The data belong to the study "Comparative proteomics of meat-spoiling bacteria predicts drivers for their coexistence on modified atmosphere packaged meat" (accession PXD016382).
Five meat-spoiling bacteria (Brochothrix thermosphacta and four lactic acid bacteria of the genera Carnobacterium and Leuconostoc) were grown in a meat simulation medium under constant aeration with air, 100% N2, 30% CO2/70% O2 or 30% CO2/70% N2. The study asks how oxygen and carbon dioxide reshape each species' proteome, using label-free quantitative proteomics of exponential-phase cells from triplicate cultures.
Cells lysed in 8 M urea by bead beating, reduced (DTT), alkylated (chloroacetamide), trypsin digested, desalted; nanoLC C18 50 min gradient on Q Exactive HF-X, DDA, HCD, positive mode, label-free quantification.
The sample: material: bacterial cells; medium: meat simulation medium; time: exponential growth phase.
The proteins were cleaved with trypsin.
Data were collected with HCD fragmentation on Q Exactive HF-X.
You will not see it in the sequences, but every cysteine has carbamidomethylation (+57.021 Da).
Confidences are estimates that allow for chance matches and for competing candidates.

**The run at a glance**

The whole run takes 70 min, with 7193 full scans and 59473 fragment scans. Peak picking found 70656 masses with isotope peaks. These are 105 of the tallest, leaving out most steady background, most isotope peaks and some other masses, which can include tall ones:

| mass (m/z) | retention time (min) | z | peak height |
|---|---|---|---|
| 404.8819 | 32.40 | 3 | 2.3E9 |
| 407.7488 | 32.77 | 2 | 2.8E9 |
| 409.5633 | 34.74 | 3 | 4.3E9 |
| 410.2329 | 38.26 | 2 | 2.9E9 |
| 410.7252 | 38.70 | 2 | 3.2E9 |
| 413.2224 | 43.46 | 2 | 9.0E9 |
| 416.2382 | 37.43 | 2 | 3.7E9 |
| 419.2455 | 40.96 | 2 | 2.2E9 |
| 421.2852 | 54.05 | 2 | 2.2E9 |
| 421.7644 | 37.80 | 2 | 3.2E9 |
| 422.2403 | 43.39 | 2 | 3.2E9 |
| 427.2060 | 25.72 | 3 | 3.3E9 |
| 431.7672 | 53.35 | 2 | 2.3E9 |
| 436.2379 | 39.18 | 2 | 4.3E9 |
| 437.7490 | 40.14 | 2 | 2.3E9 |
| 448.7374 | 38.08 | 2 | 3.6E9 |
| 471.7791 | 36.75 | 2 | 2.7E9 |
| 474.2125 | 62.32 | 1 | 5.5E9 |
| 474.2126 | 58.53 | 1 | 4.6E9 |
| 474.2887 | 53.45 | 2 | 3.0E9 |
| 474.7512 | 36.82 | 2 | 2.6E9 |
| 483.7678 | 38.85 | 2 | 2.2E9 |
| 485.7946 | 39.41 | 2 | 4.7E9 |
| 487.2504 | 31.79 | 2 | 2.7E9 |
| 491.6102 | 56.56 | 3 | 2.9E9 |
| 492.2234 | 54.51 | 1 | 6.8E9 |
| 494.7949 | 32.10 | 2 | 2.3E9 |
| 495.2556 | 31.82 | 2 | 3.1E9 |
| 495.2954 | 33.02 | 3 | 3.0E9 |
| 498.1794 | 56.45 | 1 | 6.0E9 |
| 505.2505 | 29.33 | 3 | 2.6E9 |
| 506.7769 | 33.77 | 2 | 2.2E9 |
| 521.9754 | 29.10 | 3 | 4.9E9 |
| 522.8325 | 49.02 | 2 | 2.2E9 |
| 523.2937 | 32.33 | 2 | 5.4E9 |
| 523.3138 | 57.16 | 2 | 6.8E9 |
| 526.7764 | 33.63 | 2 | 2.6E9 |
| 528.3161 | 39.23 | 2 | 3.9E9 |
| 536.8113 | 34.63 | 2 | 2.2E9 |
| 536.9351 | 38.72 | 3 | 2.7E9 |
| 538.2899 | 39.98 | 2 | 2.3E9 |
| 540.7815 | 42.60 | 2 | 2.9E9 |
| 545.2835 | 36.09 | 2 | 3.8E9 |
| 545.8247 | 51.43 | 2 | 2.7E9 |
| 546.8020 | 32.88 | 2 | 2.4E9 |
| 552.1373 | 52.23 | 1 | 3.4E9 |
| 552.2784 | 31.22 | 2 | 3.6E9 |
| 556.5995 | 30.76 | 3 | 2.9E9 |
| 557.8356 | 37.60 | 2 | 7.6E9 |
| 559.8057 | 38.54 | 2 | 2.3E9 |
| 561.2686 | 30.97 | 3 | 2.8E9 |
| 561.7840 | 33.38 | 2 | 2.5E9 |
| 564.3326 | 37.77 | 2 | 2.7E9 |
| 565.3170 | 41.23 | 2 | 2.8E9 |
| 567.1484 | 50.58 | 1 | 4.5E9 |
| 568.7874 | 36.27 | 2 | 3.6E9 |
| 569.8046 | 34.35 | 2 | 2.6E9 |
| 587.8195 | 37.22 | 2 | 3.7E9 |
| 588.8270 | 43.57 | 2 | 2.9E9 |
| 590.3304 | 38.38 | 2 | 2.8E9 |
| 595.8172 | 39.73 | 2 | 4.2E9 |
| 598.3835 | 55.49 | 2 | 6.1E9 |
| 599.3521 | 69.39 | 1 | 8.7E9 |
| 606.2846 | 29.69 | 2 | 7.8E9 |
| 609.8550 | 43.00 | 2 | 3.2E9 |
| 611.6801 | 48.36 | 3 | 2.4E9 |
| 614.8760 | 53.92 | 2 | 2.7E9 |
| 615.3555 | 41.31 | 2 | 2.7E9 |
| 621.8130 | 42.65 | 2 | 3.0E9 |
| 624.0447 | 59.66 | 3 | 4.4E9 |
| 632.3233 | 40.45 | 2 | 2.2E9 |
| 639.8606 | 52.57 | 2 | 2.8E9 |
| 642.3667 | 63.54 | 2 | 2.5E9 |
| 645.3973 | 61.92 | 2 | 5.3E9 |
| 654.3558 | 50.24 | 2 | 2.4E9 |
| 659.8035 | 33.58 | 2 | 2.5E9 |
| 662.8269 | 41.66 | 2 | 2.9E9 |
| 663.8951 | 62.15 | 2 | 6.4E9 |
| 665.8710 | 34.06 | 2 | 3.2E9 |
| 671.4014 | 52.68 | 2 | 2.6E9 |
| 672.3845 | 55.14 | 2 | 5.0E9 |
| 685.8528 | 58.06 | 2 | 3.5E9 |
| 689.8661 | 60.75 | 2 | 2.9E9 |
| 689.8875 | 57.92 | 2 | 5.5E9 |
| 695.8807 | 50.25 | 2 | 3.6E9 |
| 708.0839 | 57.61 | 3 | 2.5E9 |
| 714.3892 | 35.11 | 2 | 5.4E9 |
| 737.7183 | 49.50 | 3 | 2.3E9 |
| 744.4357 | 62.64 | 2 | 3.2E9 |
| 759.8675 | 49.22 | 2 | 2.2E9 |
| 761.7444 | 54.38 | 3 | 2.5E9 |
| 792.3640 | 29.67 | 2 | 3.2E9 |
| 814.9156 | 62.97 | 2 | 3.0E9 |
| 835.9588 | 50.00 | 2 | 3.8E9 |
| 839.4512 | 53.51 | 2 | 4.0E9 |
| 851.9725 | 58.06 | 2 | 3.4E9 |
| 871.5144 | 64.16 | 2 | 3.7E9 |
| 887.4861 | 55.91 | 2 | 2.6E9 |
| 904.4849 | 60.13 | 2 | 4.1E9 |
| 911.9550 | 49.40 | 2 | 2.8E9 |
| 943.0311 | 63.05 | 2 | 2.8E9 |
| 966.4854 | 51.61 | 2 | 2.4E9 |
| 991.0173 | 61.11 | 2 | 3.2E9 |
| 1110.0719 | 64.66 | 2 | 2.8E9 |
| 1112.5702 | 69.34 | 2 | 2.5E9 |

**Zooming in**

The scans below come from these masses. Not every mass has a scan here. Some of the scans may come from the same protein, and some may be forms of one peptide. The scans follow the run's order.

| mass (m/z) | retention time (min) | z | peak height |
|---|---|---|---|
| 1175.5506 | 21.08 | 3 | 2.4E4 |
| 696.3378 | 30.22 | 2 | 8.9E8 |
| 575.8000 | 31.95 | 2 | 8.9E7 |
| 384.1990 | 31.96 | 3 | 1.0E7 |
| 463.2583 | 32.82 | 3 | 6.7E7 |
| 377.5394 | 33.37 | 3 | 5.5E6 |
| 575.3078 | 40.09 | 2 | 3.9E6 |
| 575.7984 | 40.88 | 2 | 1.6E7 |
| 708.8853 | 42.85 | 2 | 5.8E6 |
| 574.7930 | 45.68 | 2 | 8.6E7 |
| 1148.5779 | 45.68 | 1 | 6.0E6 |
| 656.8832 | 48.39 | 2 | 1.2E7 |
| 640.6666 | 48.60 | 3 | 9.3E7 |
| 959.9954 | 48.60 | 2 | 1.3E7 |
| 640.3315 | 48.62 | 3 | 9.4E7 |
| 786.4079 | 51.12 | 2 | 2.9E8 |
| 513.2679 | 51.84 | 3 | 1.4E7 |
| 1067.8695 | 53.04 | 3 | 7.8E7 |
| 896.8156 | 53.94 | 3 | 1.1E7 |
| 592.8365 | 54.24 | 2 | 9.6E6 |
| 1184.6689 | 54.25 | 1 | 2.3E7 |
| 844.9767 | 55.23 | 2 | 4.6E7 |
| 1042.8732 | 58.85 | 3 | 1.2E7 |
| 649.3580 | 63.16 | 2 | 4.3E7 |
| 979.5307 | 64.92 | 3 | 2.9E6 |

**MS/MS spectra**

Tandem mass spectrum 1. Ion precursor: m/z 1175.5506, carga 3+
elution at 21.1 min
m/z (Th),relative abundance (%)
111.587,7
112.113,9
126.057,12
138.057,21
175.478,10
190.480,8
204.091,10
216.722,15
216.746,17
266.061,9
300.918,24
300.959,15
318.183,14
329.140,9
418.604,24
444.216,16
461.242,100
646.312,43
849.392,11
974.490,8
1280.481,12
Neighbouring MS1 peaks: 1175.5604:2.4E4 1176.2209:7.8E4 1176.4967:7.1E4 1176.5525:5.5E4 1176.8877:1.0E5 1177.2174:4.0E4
Proposed sequence: not identified

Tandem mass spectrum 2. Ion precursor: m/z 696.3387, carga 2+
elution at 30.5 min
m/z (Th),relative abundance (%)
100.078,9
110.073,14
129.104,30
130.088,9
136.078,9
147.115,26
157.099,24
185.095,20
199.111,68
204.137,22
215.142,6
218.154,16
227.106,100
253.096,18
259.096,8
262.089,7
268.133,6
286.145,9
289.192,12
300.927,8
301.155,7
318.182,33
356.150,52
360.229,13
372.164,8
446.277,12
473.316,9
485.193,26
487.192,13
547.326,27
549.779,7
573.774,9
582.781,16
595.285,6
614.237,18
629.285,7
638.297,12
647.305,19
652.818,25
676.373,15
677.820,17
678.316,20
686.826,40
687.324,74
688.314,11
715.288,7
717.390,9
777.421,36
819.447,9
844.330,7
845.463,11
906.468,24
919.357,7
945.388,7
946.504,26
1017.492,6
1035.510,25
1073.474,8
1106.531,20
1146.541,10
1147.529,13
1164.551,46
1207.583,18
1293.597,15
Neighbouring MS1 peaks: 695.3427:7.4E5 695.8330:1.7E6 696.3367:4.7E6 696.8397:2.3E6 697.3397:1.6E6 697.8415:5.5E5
Proposed sequence: SPTCTQEDIAAAK
P(correct): 0.99
Other contenders: none found
Identified fragments: y1-H2O = 129.104; y9 = 946.504; y1 = 147.115; y12^2 = 652.818; a2 = 157.099; y10 = 1106.531; b2 = 185.095; y11 = 1207.583; y2 = 218.154; y4 = 360.229; y3 = 289.192; y7 = 717.390; y5 = 473.316; b3 = 286.145; y1-NH3 = 130.088; b8 = 919.357; b3-H2O = 268.133; y11-H2O^2 = 595.285

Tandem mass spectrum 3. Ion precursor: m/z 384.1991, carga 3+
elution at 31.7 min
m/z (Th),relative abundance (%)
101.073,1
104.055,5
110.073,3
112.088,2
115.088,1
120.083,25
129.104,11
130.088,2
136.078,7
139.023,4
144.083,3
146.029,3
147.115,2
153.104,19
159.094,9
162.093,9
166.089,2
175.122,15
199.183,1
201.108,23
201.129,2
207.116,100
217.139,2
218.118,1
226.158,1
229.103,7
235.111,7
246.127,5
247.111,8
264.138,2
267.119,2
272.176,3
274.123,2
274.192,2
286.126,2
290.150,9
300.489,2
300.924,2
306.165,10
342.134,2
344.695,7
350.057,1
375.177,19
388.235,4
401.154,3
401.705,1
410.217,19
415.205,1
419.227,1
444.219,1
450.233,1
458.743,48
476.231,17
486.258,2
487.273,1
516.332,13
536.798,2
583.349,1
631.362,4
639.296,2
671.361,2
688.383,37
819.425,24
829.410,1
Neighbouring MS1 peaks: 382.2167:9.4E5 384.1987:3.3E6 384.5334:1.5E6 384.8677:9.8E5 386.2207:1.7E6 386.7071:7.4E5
Proposed sequence: SFPMGDKNVR
P(correct): 0.99
Other contenders: none found
Identified fragments: a2 = 207.116; y8^2 = 458.743; y6 = 688.383; F immonium = 120.083; y7 = 819.425; PM-CO internal = 201.108; y7^2 = 410.217; y1 = 175.122; y4 = 516.332; y8^3 = 306.165; y6^2 = 344.695; PM internal = 229.103; b2 = 235.111; M immonium = 104.055; y3 = 388.235; y5 = 631.362; PMGD internal = 401.154; y2 = 274.192; PMG internal = 286.126; y6-NH3 = 671.361; R-NH3 immonium = 112.088; y8-NH3^2 = 450.233; y7-NH3^2 = 401.705

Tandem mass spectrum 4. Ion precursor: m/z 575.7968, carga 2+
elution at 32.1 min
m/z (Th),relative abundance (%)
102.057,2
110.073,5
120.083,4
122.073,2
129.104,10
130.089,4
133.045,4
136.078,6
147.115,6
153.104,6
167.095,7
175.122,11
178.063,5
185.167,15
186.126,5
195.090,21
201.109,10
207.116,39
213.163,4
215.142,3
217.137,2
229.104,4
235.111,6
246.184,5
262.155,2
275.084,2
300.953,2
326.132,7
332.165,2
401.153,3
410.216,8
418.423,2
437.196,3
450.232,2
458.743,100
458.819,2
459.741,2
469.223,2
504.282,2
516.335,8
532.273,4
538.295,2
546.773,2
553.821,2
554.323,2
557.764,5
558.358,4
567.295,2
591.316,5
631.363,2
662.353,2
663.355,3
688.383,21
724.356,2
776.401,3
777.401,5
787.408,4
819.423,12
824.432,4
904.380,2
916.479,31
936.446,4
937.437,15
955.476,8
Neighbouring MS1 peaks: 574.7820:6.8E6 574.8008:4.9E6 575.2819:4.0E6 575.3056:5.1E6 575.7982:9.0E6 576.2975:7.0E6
Same neutral mass as scan 3, at another charge and at about the same time. The peaks in common include that scan's b2, y1, y4, y5, y6, y7, y7^2 and y8^2.
Proposed sequence: SFPMGDKNVR
P(correct): 0.99
Other contenders: none found
Identified fragments: y8^2 = 458.743; a2 = 207.116; y8 = 916.479; y6 = 688.383; y7 = 819.423; y1 = 175.122; PM-CO internal = 201.109; y7^2 = 410.216; y4 = 516.335; b2 = 235.111; PM internal = 229.104; F immonium = 120.083; y9^2 = 532.273; PMGD internal = 401.153; y5 = 631.363; y8-NH3^2 = 450.232; b3 = 332.165
Likely co-fragmented peptide: VICNASLESR (2+), giving b2 = 213.163; y2 = 262.155; y4 = 504.282; y5 = 591.316; y6 = 662.353; y7 = 776.401

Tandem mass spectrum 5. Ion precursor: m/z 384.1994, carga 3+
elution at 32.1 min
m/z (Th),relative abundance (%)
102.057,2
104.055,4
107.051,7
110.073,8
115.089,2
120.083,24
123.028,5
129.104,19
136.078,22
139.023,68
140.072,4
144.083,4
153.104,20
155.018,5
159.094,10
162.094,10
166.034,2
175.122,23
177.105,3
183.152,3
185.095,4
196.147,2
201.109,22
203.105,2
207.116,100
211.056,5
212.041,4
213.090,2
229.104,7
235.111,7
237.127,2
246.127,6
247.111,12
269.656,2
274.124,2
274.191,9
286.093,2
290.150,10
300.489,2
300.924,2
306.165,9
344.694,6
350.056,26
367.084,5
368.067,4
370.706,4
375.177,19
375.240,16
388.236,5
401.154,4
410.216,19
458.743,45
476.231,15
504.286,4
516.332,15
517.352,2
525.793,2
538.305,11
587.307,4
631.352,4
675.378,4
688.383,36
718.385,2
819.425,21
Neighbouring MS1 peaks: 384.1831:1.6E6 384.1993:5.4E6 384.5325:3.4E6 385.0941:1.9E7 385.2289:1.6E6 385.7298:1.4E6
The same precursor as scan 3 and at about the same time. Shared peaks include that scan's y3, y4, y6, y6^2, y7, y7^2, y8^2 and y8^3.
Proposed sequence: SFPMGDKNVR
P(correct): 0.99
Other contenders: none found
Identified fragments: a2 = 207.116; y8^2 = 458.743; y6 = 688.383; F immonium = 120.083; y1 = 175.122; PM-CO internal = 201.109; y7 = 819.425; y7^2 = 410.216; y4 = 516.332; y2 = 274.191; y8^3 = 306.165; PM internal = 229.104; b2 = 235.111; y6^2 = 344.694; y3 = 388.236; PMGD internal = 401.154; M immonium = 104.055

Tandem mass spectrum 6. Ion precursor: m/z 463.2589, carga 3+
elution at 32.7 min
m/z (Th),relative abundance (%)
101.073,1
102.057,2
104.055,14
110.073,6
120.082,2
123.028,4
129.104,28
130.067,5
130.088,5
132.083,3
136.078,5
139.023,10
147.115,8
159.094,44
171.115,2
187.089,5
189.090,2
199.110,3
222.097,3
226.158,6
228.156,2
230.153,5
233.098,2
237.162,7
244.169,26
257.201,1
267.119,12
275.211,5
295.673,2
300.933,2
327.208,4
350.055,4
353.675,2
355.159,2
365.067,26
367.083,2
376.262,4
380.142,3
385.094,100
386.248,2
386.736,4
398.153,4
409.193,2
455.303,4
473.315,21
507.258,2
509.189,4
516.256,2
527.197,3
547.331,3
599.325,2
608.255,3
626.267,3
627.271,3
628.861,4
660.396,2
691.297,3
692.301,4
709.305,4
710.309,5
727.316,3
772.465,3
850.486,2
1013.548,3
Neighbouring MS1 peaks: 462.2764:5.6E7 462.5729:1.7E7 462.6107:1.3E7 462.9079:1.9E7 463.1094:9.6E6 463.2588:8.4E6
Proposed sequence: MYKEHQITIPK
P(correct): 0.99
Other contenders: none found
Identified fragments: y1-H2O = 129.104; y2 = 244.169; M immonium = 104.055; a2 = 267.119; y1 = 147.115; H immonium = 110.073; y2-H2O = 226.158; y1-NH3 = 130.088; Y immonium = 136.078; y10^2 = 628.861; y9^2 = 547.331; b8^2 = 516.256; b8-H2O^2 = 507.258; b6^2 = 409.193; E immonium = 102.057; Q immonium = 101.073

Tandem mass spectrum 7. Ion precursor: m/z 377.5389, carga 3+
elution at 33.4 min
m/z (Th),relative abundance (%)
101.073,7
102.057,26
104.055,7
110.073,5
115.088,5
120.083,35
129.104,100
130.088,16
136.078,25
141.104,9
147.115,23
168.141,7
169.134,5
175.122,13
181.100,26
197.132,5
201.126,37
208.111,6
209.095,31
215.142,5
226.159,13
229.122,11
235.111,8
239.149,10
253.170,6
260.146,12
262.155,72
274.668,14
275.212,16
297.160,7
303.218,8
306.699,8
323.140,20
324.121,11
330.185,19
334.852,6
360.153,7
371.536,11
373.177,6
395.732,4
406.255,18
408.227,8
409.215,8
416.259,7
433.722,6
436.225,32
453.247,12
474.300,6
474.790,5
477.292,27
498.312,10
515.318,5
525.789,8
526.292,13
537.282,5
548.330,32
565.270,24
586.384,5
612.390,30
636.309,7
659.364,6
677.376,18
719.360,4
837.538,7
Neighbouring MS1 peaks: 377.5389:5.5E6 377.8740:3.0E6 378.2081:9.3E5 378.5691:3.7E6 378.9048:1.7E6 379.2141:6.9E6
Proposed sequence: QPDLEAAMKK
P(correct): 0.99
Other contenders: none found
Identified fragments: y1-H2O = 129.104; b4-H2O = 436.225; y5 = 548.330; b2-NH3 = 209.095; y4 = 477.292; E immonium = 102.057; b5-H2O = 565.270; y1 = 147.115; b3-H2O = 323.140; y6-H2O^2 = 330.185; y3 = 406.255; y6 = 677.376; y2 = 275.212; y1-NH3 = 130.088; y5^2 = 274.668; y8^2 = 453.247; b3-NH3 = 324.121; precursor-H2O^3 = 371.536; y4^2 = 239.149; a1 = 101.073; M immonium = 104.055; b6-H2O = 636.309; y9^3 = 334.852; b2-H2O = 208.111; y6-H2O = 659.364; y7^2 = 395.732

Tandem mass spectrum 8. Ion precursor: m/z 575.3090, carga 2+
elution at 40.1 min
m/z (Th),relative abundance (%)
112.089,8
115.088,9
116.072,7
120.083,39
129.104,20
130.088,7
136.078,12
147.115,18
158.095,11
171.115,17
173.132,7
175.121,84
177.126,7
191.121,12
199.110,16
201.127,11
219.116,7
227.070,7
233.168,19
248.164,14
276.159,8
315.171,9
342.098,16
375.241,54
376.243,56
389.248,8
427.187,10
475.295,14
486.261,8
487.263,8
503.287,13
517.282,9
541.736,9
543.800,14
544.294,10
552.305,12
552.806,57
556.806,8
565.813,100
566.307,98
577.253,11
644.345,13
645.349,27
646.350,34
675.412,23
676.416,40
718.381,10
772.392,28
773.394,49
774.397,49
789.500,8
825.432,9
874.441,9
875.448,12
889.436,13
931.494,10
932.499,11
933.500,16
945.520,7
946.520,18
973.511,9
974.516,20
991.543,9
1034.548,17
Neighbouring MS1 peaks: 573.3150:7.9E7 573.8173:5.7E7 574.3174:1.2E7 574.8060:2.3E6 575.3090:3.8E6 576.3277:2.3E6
Proposed sequence: AFNVTLENNK
P(correct): 0.90
Other contenders: none found
Identified fragments: precursor-H2O^2 = 566.307; F immonium = 120.083; b6 = 646.350; y1-H2O = 129.104; y1 = 147.115; b8 = 889.436; a2 = 191.121; y8 M+1 = 932.499; y6 = 718.381; y8 = 931.494; y1-NH3 = 130.088; b2 = 219.116

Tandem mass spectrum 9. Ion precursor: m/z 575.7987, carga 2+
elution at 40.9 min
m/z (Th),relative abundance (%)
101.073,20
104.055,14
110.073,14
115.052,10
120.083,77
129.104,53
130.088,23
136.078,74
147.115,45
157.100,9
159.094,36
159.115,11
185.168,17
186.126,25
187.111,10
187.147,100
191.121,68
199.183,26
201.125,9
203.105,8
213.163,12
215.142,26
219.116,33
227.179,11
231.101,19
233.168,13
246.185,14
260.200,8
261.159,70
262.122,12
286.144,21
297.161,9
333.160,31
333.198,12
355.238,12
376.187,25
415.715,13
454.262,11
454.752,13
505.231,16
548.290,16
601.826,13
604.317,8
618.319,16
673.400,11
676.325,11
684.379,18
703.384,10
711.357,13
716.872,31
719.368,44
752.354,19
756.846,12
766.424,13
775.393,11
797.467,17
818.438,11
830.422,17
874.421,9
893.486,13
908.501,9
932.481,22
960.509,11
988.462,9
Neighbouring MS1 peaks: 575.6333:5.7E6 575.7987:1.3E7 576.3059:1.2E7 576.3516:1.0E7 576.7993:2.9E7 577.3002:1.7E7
Against scan 8, the neutral mass is about 0.98 Da heavier. Shared peaks include scan 8's b2 and y1. Moved by the same mass: scan 8's y6 to 719.368, y8 to 932.481.
Proposed sequence: AFNVTLEN(deam)NK
P(correct): 0.90
Other contenders: AFNVTLENN(deam)K, probability 0.10
Identified fragments (best match): F immonium = 120.083; y2 = 261.159; a2 = 191.121; y1-H2O = 129.104; y1 = 147.115; y6 = 719.368; b2 = 219.116; b3 = 333.160; y3 = 376.187; y1-NH3 = 130.088; y8 = 932.481; y5 = 618.319; y4 = 505.231; y7 = 818.438

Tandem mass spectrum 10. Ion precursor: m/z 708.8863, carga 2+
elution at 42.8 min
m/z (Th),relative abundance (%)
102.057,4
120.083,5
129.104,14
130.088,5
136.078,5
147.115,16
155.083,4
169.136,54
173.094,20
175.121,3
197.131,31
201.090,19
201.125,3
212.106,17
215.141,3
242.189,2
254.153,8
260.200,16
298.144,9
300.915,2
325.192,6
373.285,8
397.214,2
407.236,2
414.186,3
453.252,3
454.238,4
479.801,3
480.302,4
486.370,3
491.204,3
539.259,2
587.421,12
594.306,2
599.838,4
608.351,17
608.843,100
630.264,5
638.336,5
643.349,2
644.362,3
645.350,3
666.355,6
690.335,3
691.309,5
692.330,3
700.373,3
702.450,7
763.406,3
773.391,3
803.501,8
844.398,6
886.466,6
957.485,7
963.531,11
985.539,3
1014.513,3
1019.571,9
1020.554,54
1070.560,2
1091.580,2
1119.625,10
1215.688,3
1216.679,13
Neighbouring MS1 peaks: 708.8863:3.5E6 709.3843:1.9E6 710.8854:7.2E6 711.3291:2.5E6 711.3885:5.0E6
Proposed sequence: AEPVGCTN(deam)TIILK
P(correct): 0.99
Other contenders: none found
Identified fragments: y11^2 = 608.843; y9 = 1020.554; PV-CO internal = 169.136; PV internal = 197.131; a2 = 173.094; b2 = 201.090; y2 = 260.200; y1 = 147.115; y1-H2O = 129.104; y11 = 1216.679; y5 = 587.421; y8 = 963.531; y10 = 1119.625; b3 = 298.144; y3 = 373.285; y7 = 803.501; PVG internal = 254.153; y6 = 702.450; y1-NH3 = 130.088; PVGCTN(deam) internal = 630.264; E immonium = 102.057; y11-H2O^2 = 599.838; b5 = 454.238; PVGC internal = 414.186; TI internal = 215.141; precursor-NH3^2 = 700.373; y4 = 486.370; y2-H2O = 242.189; b4 = 397.214

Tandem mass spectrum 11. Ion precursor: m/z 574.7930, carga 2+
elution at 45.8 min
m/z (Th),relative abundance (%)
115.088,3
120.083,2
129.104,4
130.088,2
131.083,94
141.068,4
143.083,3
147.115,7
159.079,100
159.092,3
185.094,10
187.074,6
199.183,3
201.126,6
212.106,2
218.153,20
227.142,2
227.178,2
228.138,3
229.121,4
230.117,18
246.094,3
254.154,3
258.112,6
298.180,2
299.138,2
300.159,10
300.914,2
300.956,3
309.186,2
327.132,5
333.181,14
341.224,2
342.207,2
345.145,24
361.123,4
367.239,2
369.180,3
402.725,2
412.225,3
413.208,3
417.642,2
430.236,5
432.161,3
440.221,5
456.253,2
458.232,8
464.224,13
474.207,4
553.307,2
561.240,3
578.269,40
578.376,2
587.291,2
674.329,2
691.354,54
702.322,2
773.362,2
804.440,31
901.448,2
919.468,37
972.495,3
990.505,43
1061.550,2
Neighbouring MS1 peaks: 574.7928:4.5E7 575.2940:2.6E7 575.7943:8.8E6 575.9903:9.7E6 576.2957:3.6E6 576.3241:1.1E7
Proposed sequence: SAADLLNMDAK
P(correct): 0.99
Other contenders: none found
Identified fragments: b2 = 159.079; a2 = 131.083; y6 = 691.354; y9 = 990.505; y5 = 578.269; y8 = 919.468; y7 = 804.440; b4 = 345.145; y2 = 218.153; b3 = 230.117; y3 = 333.181; y4 = 464.224; ADL internal = 300.159; b5 = 458.232; y1 = 147.115; AD internal = 187.074; AAD internal = 258.112; y2-NH3 = 201.126; a5 = 430.236; b5-H2O = 440.221; b4-H2O = 327.132; LNMD internal = 474.207; NMD internal = 361.123; y1-H2O = 129.104; DL internal = 229.121; b2-H2O = 141.068; NM internal = 246.094; LN internal = 228.138; LL-CO internal = 199.183; y5-NH3 = 561.240; NMDA internal = 432.161; AA-CO internal = 115.088; AA internal = 143.083; y9-H2O = 972.495; y1-NH3 = 130.088; LLN internal = 341.224; LL internal = 227.178; b3-H2O = 212.106; y10 = 1061.550; y6-NH3 = 674.329; y7^2 = 402.725; b6-H2O = 553.307; DLL internal = 342.207; DLLN internal = 456.253

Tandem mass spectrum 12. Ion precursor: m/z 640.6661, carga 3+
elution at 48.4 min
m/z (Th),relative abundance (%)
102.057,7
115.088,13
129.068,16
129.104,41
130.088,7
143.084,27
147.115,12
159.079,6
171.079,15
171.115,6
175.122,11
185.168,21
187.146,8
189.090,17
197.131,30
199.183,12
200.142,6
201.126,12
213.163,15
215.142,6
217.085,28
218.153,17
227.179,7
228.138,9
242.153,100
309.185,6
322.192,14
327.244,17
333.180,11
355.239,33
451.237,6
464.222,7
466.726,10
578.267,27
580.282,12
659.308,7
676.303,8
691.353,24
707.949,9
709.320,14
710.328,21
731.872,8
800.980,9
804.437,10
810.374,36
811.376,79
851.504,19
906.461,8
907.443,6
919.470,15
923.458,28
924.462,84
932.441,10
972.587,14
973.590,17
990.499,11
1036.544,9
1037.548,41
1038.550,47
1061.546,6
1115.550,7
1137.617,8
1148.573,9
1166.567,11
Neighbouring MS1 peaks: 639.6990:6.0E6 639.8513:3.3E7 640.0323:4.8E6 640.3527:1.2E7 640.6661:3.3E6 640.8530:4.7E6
Proposed sequence: AGTNLADKSAADLLNMDAK picked at isotope +1
P(correct): 0.99
Other contenders: none found
Identified fragments: y18^2 = 924.462; y1-H2O = 129.104; y5 = 578.267; y6 = 691.353; y2 = 218.153; b2 = 129.068; y8 = 919.470; y2-NH3 = 201.126; y1 = 147.115; y3 = 333.180; y9 = 990.499; y7 = 804.437; y11 = 1148.573; y14^2 = 731.872; b12 = 1115.550; y4 = 464.222; y1-NH3 = 130.088; y2-H2O = 200.142; y10 = 1061.546; y8-H2O^2 = 451.237

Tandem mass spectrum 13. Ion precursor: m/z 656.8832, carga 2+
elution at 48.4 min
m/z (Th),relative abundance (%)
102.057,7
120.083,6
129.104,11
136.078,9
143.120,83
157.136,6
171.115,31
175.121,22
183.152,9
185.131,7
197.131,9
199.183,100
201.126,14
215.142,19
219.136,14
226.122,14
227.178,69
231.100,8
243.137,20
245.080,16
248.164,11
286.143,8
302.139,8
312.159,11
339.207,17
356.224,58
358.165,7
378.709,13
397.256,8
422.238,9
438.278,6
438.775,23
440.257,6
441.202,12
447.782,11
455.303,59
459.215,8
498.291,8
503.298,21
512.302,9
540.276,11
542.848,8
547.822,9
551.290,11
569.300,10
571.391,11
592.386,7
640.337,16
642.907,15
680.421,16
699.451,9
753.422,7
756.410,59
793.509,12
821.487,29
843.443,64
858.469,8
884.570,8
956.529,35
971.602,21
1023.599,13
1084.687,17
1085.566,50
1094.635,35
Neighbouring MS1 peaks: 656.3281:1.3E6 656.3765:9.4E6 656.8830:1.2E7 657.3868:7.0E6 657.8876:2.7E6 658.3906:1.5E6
Proposed sequence: KQVVPQLTEALS
P(correct): 0.90
Other contenders: none found
Identified fragments: b4 = 455.303; b10 = 1094.635; b8-H2O^2 = 438.775; b9-H2O^2 = 503.298; b3-NH3 = 339.207; PQLTEA internal = 640.337; b6 = 680.421; y2 = 219.136; y2-H2O = 201.126; b9 = 1023.599; b7 = 793.509; b8^2 = 447.782; PQLTE internal = 569.300; b10^2 = 547.822; b9^2 = 512.302; b7^2 = 397.256; TEA internal = 302.139; y8 = 858.469; E immonium = 102.057; PQLT internal = 440.257; b4-NH3 = 438.278

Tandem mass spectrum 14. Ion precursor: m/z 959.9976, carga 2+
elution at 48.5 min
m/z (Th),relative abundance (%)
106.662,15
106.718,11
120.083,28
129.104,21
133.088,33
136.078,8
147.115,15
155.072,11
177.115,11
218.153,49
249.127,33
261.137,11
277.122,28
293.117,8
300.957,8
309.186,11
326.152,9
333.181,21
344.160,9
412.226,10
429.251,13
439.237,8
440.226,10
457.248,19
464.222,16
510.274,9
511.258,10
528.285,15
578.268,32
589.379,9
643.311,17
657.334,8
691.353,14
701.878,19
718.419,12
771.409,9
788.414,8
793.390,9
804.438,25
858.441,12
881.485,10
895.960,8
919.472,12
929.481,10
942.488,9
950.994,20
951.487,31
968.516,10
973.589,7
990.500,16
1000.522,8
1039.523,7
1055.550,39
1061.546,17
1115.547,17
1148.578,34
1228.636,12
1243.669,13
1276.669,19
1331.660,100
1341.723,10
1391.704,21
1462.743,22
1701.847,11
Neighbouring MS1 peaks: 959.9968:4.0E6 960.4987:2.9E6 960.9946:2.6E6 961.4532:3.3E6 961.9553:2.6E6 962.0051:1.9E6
Relative to scan 11, the neutral mass is about 770.41 Da heavier. Shared peaks include scan 11's y3, y4, y5, y6, y7, y8, y9 and y10. Shifted by that mass: scan 11's b2 to 929.481 (b10 here), b3 to 1000.522 (b11 here), b4 to 1115.547 (b12 here), b5 to 1228.636 (b13 here).
Proposed sequence: AGTNLADKSAADLLNMDAK
P(correct): 0.99
Other contenders: none found
Identified fragments: y2 = 218.153; y11 = 1148.578; y5 = 578.268; precursor-NH3^2 = 951.487; y7 = 804.438; y14 = 1462.743; y3 = 333.181; y13 = 1391.704; y1-H2O = 129.104; precursor-H2O^2 = 950.994; b5 = 457.248; y12 = 1276.669; b12 = 1115.547; y10 = 1061.546; b7 = 643.311; y9 = 990.500; y4 = 464.222; b6 = 528.285; y1 = 147.115; y6 = 691.353; a5 = 429.251; b9 = 858.441; y8 = 919.472; b13 = 1228.636; b17 = 1701.847; b5-NH3 = 440.226; b6-NH3 = 511.258; b14 = 1341.723; b10 = 929.481; b4 = 344.160; b8 = 771.409; b4-H2O = 326.152; b6-H2O = 510.274; y15^2 = 788.414; y17^2 = 895.960; b5-H2O = 439.237; b11 = 1000.522

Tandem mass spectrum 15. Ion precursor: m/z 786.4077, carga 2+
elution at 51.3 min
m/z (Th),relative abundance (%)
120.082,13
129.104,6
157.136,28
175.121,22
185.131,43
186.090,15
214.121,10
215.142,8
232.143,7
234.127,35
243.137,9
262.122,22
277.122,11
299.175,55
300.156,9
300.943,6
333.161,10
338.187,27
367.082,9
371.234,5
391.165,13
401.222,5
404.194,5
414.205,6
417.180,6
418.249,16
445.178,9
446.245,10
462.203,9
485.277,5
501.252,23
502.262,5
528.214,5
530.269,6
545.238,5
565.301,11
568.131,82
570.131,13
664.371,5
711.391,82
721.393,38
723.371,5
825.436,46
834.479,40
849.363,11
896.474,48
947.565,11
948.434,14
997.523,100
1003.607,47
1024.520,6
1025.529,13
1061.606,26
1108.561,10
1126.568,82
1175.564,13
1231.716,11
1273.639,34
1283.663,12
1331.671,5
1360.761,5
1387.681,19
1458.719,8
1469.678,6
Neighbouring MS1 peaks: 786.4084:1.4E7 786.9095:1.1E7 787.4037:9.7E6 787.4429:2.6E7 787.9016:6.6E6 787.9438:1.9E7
Proposed sequence: IANFETANPLYYR
P(correct): 0.99
Other contenders: none found
Identified fragments: y8 = 997.523; y5 = 711.391; y9 = 1126.568; b3 = 299.175; y7 = 896.474; y6 = 825.436; b2 = 185.131; NF-CO internal = 234.127; y10 = 1273.639; a2 = 157.136; y2 = 338.187; y3 = 501.252; y1 = 175.121; NF internal = 262.122; y11 = 1387.681; a4 = 418.249; AN internal = 186.090; F immonium = 120.082; NFE internal = 391.165; FE internal = 277.122; b4 = 446.245; y9-H2O = 1108.561; ANF internal = 333.161; ANFE internal = 462.203; y12 = 1458.719

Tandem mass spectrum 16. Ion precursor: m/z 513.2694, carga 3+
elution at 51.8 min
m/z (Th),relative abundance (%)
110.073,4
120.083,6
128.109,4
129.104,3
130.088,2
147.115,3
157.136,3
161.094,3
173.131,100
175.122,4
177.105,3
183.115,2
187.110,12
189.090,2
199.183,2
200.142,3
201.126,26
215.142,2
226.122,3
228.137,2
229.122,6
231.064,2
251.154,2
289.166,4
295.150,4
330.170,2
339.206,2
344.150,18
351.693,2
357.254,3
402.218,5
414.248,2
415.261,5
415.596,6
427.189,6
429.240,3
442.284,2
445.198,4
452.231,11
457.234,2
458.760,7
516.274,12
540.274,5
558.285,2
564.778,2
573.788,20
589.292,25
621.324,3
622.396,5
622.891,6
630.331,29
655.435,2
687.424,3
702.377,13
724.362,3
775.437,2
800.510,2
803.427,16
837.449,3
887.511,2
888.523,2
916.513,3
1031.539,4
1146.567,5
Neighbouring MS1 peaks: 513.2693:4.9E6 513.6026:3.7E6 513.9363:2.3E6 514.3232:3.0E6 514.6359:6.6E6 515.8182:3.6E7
Proposed sequence: ESYIELTIQANEK
P(correct): 0.55
Other contenders: none found
Identified fragments: y5 = 589.292; y7 = 803.427; y6 = 702.377; y8^2 = 458.760; y7^2 = 402.218; y5^2 = 295.150; y1-H2O = 129.104; y1 = 147.115; y8 = 916.513; a2 = 189.090; y6^2 = 351.693; y1-NH3 = 130.088

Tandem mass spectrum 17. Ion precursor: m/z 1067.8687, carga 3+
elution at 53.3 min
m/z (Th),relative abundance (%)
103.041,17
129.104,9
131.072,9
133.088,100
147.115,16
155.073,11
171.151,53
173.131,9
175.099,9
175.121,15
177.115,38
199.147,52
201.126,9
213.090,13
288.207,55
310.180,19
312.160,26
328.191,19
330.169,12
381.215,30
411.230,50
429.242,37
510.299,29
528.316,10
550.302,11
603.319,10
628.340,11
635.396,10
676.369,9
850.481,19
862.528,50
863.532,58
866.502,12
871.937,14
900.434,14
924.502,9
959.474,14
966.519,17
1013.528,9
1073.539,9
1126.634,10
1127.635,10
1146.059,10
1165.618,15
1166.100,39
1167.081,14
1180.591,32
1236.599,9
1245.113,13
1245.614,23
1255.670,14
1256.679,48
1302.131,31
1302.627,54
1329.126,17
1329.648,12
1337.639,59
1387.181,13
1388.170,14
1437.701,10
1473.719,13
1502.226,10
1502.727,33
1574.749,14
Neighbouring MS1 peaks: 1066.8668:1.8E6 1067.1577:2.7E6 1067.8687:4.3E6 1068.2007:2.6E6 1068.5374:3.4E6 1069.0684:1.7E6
Proposed sequence: VVETVANETNQVMLVDHNEFQQSVSDIR
P(correct): 0.90
Other contenders: none found
Identified fragments: y23^2 = 1337.639; y2 = 288.207; y22^2 M+1 = 1302.627; a2 = 171.151; b2 = 199.147; b4-H2O = 411.230; b4 = 429.242; y26^2 M+1 = 1502.727; y20^2 = 1180.591; y22^2 = 1302.131; b5-H2O = 510.299; VET-H2O internal = 312.160; y21^2 M+1 = 1245.614; b3 = 328.191; b3-H2O = 310.180; y23-NH3^2 = 1329.126; y1 = 175.121; y16^2 = 959.474; y13 = 1574.749; y21^2 = 1245.113; y24^2 = 1387.181; VET internal = 330.169; y25^2 = 1437.701; y26^2 = 1502.226; b5 = 528.316; y21-NH3^2 = 1236.599; y6 = 676.369

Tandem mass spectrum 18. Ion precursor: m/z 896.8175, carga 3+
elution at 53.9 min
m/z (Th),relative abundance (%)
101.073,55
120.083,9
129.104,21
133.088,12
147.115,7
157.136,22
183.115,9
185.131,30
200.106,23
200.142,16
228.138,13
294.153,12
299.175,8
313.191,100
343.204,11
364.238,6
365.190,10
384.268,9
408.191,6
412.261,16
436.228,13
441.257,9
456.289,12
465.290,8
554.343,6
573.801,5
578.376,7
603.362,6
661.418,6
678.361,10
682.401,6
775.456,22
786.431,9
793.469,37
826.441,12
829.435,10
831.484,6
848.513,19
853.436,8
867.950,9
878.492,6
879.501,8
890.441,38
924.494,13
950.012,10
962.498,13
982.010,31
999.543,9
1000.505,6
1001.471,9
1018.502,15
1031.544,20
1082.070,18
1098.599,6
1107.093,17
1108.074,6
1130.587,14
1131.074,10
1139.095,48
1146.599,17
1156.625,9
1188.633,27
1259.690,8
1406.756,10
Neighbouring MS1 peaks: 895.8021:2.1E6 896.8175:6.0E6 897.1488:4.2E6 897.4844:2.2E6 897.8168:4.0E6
Proposed sequence: IAQVNTVDINDVFIKQPDLEAAM(ox)K
P(correct): 0.99
Other contenders: none found
Identified fragments: b3 = 313.191; Q immonium = 101.073; y20^2 = 1139.095; y8 = 890.441; y17^2 = 982.010; b2 = 185.131; y21^2 = 1188.633; AQ internal = 200.106; a2 = 157.136; y1-H2O = 129.104; y18^2 = 1031.544; y19^2 = 1082.070; y20-CH4SO^2 = 1107.093; y10 = 1146.599; QV-CO internal = 200.142; b4 = 412.261; y9 = 1018.502; y20-NH3^2 = 1130.587; y16^2 = 924.494; QV internal = 228.138; y4 = 436.228; y2 = 294.153; y8-CH4SO = 826.441; y6 = 678.361; y12 = 1406.756; y3 = 365.190; y17-CH4SO^2 = 950.012; y9-NH3 = 1001.471; y15^2 = 867.950; y21-CH4SO^2 = 1156.625; y18-CH4SO^2 = 999.543; F immonium = 120.083; a4 = 384.268; AQV internal = 299.175; y11 = 1259.690; y1 = 147.115; y10^2 = 573.801

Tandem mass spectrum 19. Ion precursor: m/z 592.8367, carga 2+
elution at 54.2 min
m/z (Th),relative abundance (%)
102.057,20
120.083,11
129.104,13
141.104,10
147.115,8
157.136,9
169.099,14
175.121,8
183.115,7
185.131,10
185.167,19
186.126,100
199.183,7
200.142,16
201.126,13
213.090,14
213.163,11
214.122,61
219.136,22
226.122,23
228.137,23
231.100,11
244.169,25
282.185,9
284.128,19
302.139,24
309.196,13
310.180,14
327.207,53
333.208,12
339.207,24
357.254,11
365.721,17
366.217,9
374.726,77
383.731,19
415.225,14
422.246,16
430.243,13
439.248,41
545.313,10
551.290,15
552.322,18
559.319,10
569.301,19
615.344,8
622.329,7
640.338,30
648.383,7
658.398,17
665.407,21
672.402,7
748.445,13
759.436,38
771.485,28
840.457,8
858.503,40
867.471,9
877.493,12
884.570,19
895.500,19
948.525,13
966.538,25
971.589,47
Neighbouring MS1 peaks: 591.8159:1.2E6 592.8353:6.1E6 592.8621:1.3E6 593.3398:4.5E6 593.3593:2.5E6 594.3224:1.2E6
Relative to scan 13, the neutral mass is about 128.09 Da lighter. The peaks in common include scan 13's y2. Moved by the same mass: scan 13's b4 to 327.207 (b3 here), b6 to 552.322 (b5 here), b7 to 665.407 (b6 here), b9 to 895.500 (b8 here), b10 to 966.538 (b9 here).
Proposed sequence: QVVPQLTEALS
P(correct): 0.99
Other contenders: none found
Identified fragments: b3 = 327.207; PQLTEA internal = 640.338; b9 = 966.538; PQL internal = 339.207; b2 = 228.137; y2 = 219.136; b6 = 665.407; E immonium = 102.057; b8 = 895.500; PQLTE internal = 569.301; b5 = 552.322; a2 = 200.142; b3-NH3 = 310.180; y2-H2O = 201.126; b3-H2O = 309.196; b7-H2O = 748.445; b9-H2O = 948.525; b8-H2O = 877.493; y8-H2O = 840.457; y6-H2O = 615.344; b6-NH3 = 648.383
Likely co-fragmented peptide: DSVILLEQIR (2+), giving y1 = 175.121; b3 = 302.139; b4 = 415.225; y4 = 545.313; y5 = 658.398; y6 = 771.485; y7 = 884.570

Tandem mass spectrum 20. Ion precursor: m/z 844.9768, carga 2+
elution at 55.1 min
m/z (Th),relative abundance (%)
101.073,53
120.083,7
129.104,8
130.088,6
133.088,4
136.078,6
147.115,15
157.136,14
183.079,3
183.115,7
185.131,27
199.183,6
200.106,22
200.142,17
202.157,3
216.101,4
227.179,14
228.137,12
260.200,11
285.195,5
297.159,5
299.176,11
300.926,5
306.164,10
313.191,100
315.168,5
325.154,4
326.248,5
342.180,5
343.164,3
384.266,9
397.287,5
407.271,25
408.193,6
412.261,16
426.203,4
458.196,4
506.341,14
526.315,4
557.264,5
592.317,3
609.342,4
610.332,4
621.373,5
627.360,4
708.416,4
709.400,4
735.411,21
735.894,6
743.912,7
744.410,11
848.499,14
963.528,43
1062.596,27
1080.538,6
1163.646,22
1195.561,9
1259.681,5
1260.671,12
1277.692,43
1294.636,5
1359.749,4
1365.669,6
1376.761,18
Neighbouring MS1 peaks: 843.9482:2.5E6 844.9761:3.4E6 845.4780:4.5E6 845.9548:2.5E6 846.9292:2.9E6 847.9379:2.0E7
Against scan 18, the neutral mass is about 999.49 Da lighter. The peaks in common include that scan's b2, b3, b4 and y1. Shifted by that mass: scan 18's y11 to 260.200 (y2 here), y12 to 407.271 (y3 here).
Proposed sequence: IAQVNTVDINDVFIK
P(correct): 0.99
Other contenders: none found
Identified fragments: b3 = 313.191; Q immonium = 101.073; y11 = 1277.692; y8 = 963.528; b2 = 185.131; y9 = 1062.596; y3 = 407.271; AQ internal = 200.106; y10 = 1163.646; y6 = 735.411; y12 = 1376.761; QV-CO internal = 200.142; b4 = 412.261; y1 = 147.115; a2 = 157.136; y4 = 506.341; y7 = 848.499; QV internal = 228.137; y11-NH3 = 1260.671; y2 = 260.200; y13-H2O^2 M+1 = 744.410; AQV internal = 299.176; a4 = 384.266; y1-H2O = 129.104; y13-H2O^2 = 743.912; F immonium = 120.083; y1-NH3 = 130.088; y11-H2O = 1259.681; QVN internal = 342.180; VNT-H2O internal = 297.159; a3 = 285.195; y5 = 621.373; VNT internal = 315.168; b6-NH3 = 610.332; NT internal = 216.101; b6 = 627.360; DIND internal = 458.196; b7-NH3 = 709.400; b6-H2O = 609.342; b7-H2O = 708.416; DIN internal = 343.164

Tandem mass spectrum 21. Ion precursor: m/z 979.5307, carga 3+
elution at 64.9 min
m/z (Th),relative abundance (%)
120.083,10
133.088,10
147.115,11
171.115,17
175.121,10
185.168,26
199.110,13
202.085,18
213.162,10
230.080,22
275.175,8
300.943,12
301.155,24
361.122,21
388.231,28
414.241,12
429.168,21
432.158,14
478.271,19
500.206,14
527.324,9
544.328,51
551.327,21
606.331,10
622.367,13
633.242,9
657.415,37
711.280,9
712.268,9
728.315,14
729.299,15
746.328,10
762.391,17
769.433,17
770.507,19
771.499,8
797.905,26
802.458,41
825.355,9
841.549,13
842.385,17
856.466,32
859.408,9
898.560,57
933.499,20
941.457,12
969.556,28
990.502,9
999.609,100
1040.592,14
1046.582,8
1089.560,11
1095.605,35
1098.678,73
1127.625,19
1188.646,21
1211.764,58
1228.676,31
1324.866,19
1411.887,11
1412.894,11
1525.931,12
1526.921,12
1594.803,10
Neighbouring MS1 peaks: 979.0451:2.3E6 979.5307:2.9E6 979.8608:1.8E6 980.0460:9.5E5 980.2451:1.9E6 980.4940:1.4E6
Proposed sequence: SNVLIFGHLNPDTDAITSAISFAYLQK picked at isotope +1
P(correct): 0.99
Other contenders: none found
Identified fragments: b10 = 1095.605; y7 = 856.466; y11 = 1228.676; y8 = 969.556; b15^2 = 797.905; b3 = 301.155; y4 = 551.327; PDTD internal = 429.168; y10 = 1127.625; b2 = 202.085; y6 = 769.433; b14^2 = 762.391; y9 = 1040.592; PDTDA internal = 500.206; y5 = 622.367; b4 = 414.241; y1 = 147.115; y11-NH3^2 = 606.331; F immonium = 120.083; b15 = 1594.803; b5 = 527.324; y2 = 275.175

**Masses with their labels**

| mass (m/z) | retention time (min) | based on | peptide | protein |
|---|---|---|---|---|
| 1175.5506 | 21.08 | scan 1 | unknown | - |
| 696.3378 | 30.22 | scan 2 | SPTCTQEDIAAAK | ppaC |
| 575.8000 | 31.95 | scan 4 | SFPMGDKNVR | ppaC |
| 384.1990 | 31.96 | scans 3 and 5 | SFPMGDKNVR | ppaC |
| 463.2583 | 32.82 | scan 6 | MYKEHQITIPK | ppaC |
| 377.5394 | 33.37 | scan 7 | QPDLEAAMKK | ppaC |
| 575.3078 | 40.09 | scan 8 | AFNVTLENNK | ppaC |
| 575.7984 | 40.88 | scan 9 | AFNVTLEN(deam)NK (site uncertain) | ppaC |
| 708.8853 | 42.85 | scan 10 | AEPVGCTN(deam)TIILK | ppaC |
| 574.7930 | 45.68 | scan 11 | SAADLLNMDAK | ppaC |
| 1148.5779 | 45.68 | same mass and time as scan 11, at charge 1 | SAADLLNMDAK | ppaC |
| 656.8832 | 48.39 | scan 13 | KQVVPQLTEALS | ppaC |
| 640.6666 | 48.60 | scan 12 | AGTNLADKSAADLLNMDAK picked at isotope +1 | ppaC |
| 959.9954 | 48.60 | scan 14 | AGTNLADKSAADLLNMDAK | ppaC |
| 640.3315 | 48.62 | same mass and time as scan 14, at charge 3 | AGTNLADKSAADLLNMDAK | ppaC |
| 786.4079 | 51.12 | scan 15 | IANFETANPLYYR | ppaC |
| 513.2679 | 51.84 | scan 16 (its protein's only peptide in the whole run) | ESYIELTIQANEK (uncertain) | MurR/RpiR family transcriptional regulator (A0AAW9K3Z1), if the peptide is right (rests on one peptide) |
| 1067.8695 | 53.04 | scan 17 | VVETVANETNQVMLVDHNEFQQSVSDIR | ppaC |
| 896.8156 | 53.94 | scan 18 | IAQVNTVDINDVFIKQPDLEAAM(ox)K | ppaC |
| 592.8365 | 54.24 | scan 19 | QVVPQLTEALS | ppaC |
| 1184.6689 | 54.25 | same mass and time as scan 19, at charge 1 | QVVPQLTEALS | ppaC |
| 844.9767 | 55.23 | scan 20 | IAQVNTVDINDVFIK | ppaC |
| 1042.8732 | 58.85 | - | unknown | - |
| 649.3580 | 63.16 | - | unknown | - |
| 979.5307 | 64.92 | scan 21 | SNVLIFGHLNPDTDAITSAISFAYLQK picked at isotope +1 | ppaC |

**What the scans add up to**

- Scans 2, 3, 4, 5, 6, 7, 8, 9, 10, 11, 12, 13, 14, 15, 17, 18, 19, 20 and 21: 15 peptides of Probable manganese-dependent inorganic pyrophosphatase (ppaC, A0A7Z8CX59). These scans cover residues 2-28, 60-87, 100-136, 155-167, 187-240, 273-282 and 293-304 of its 304 residues.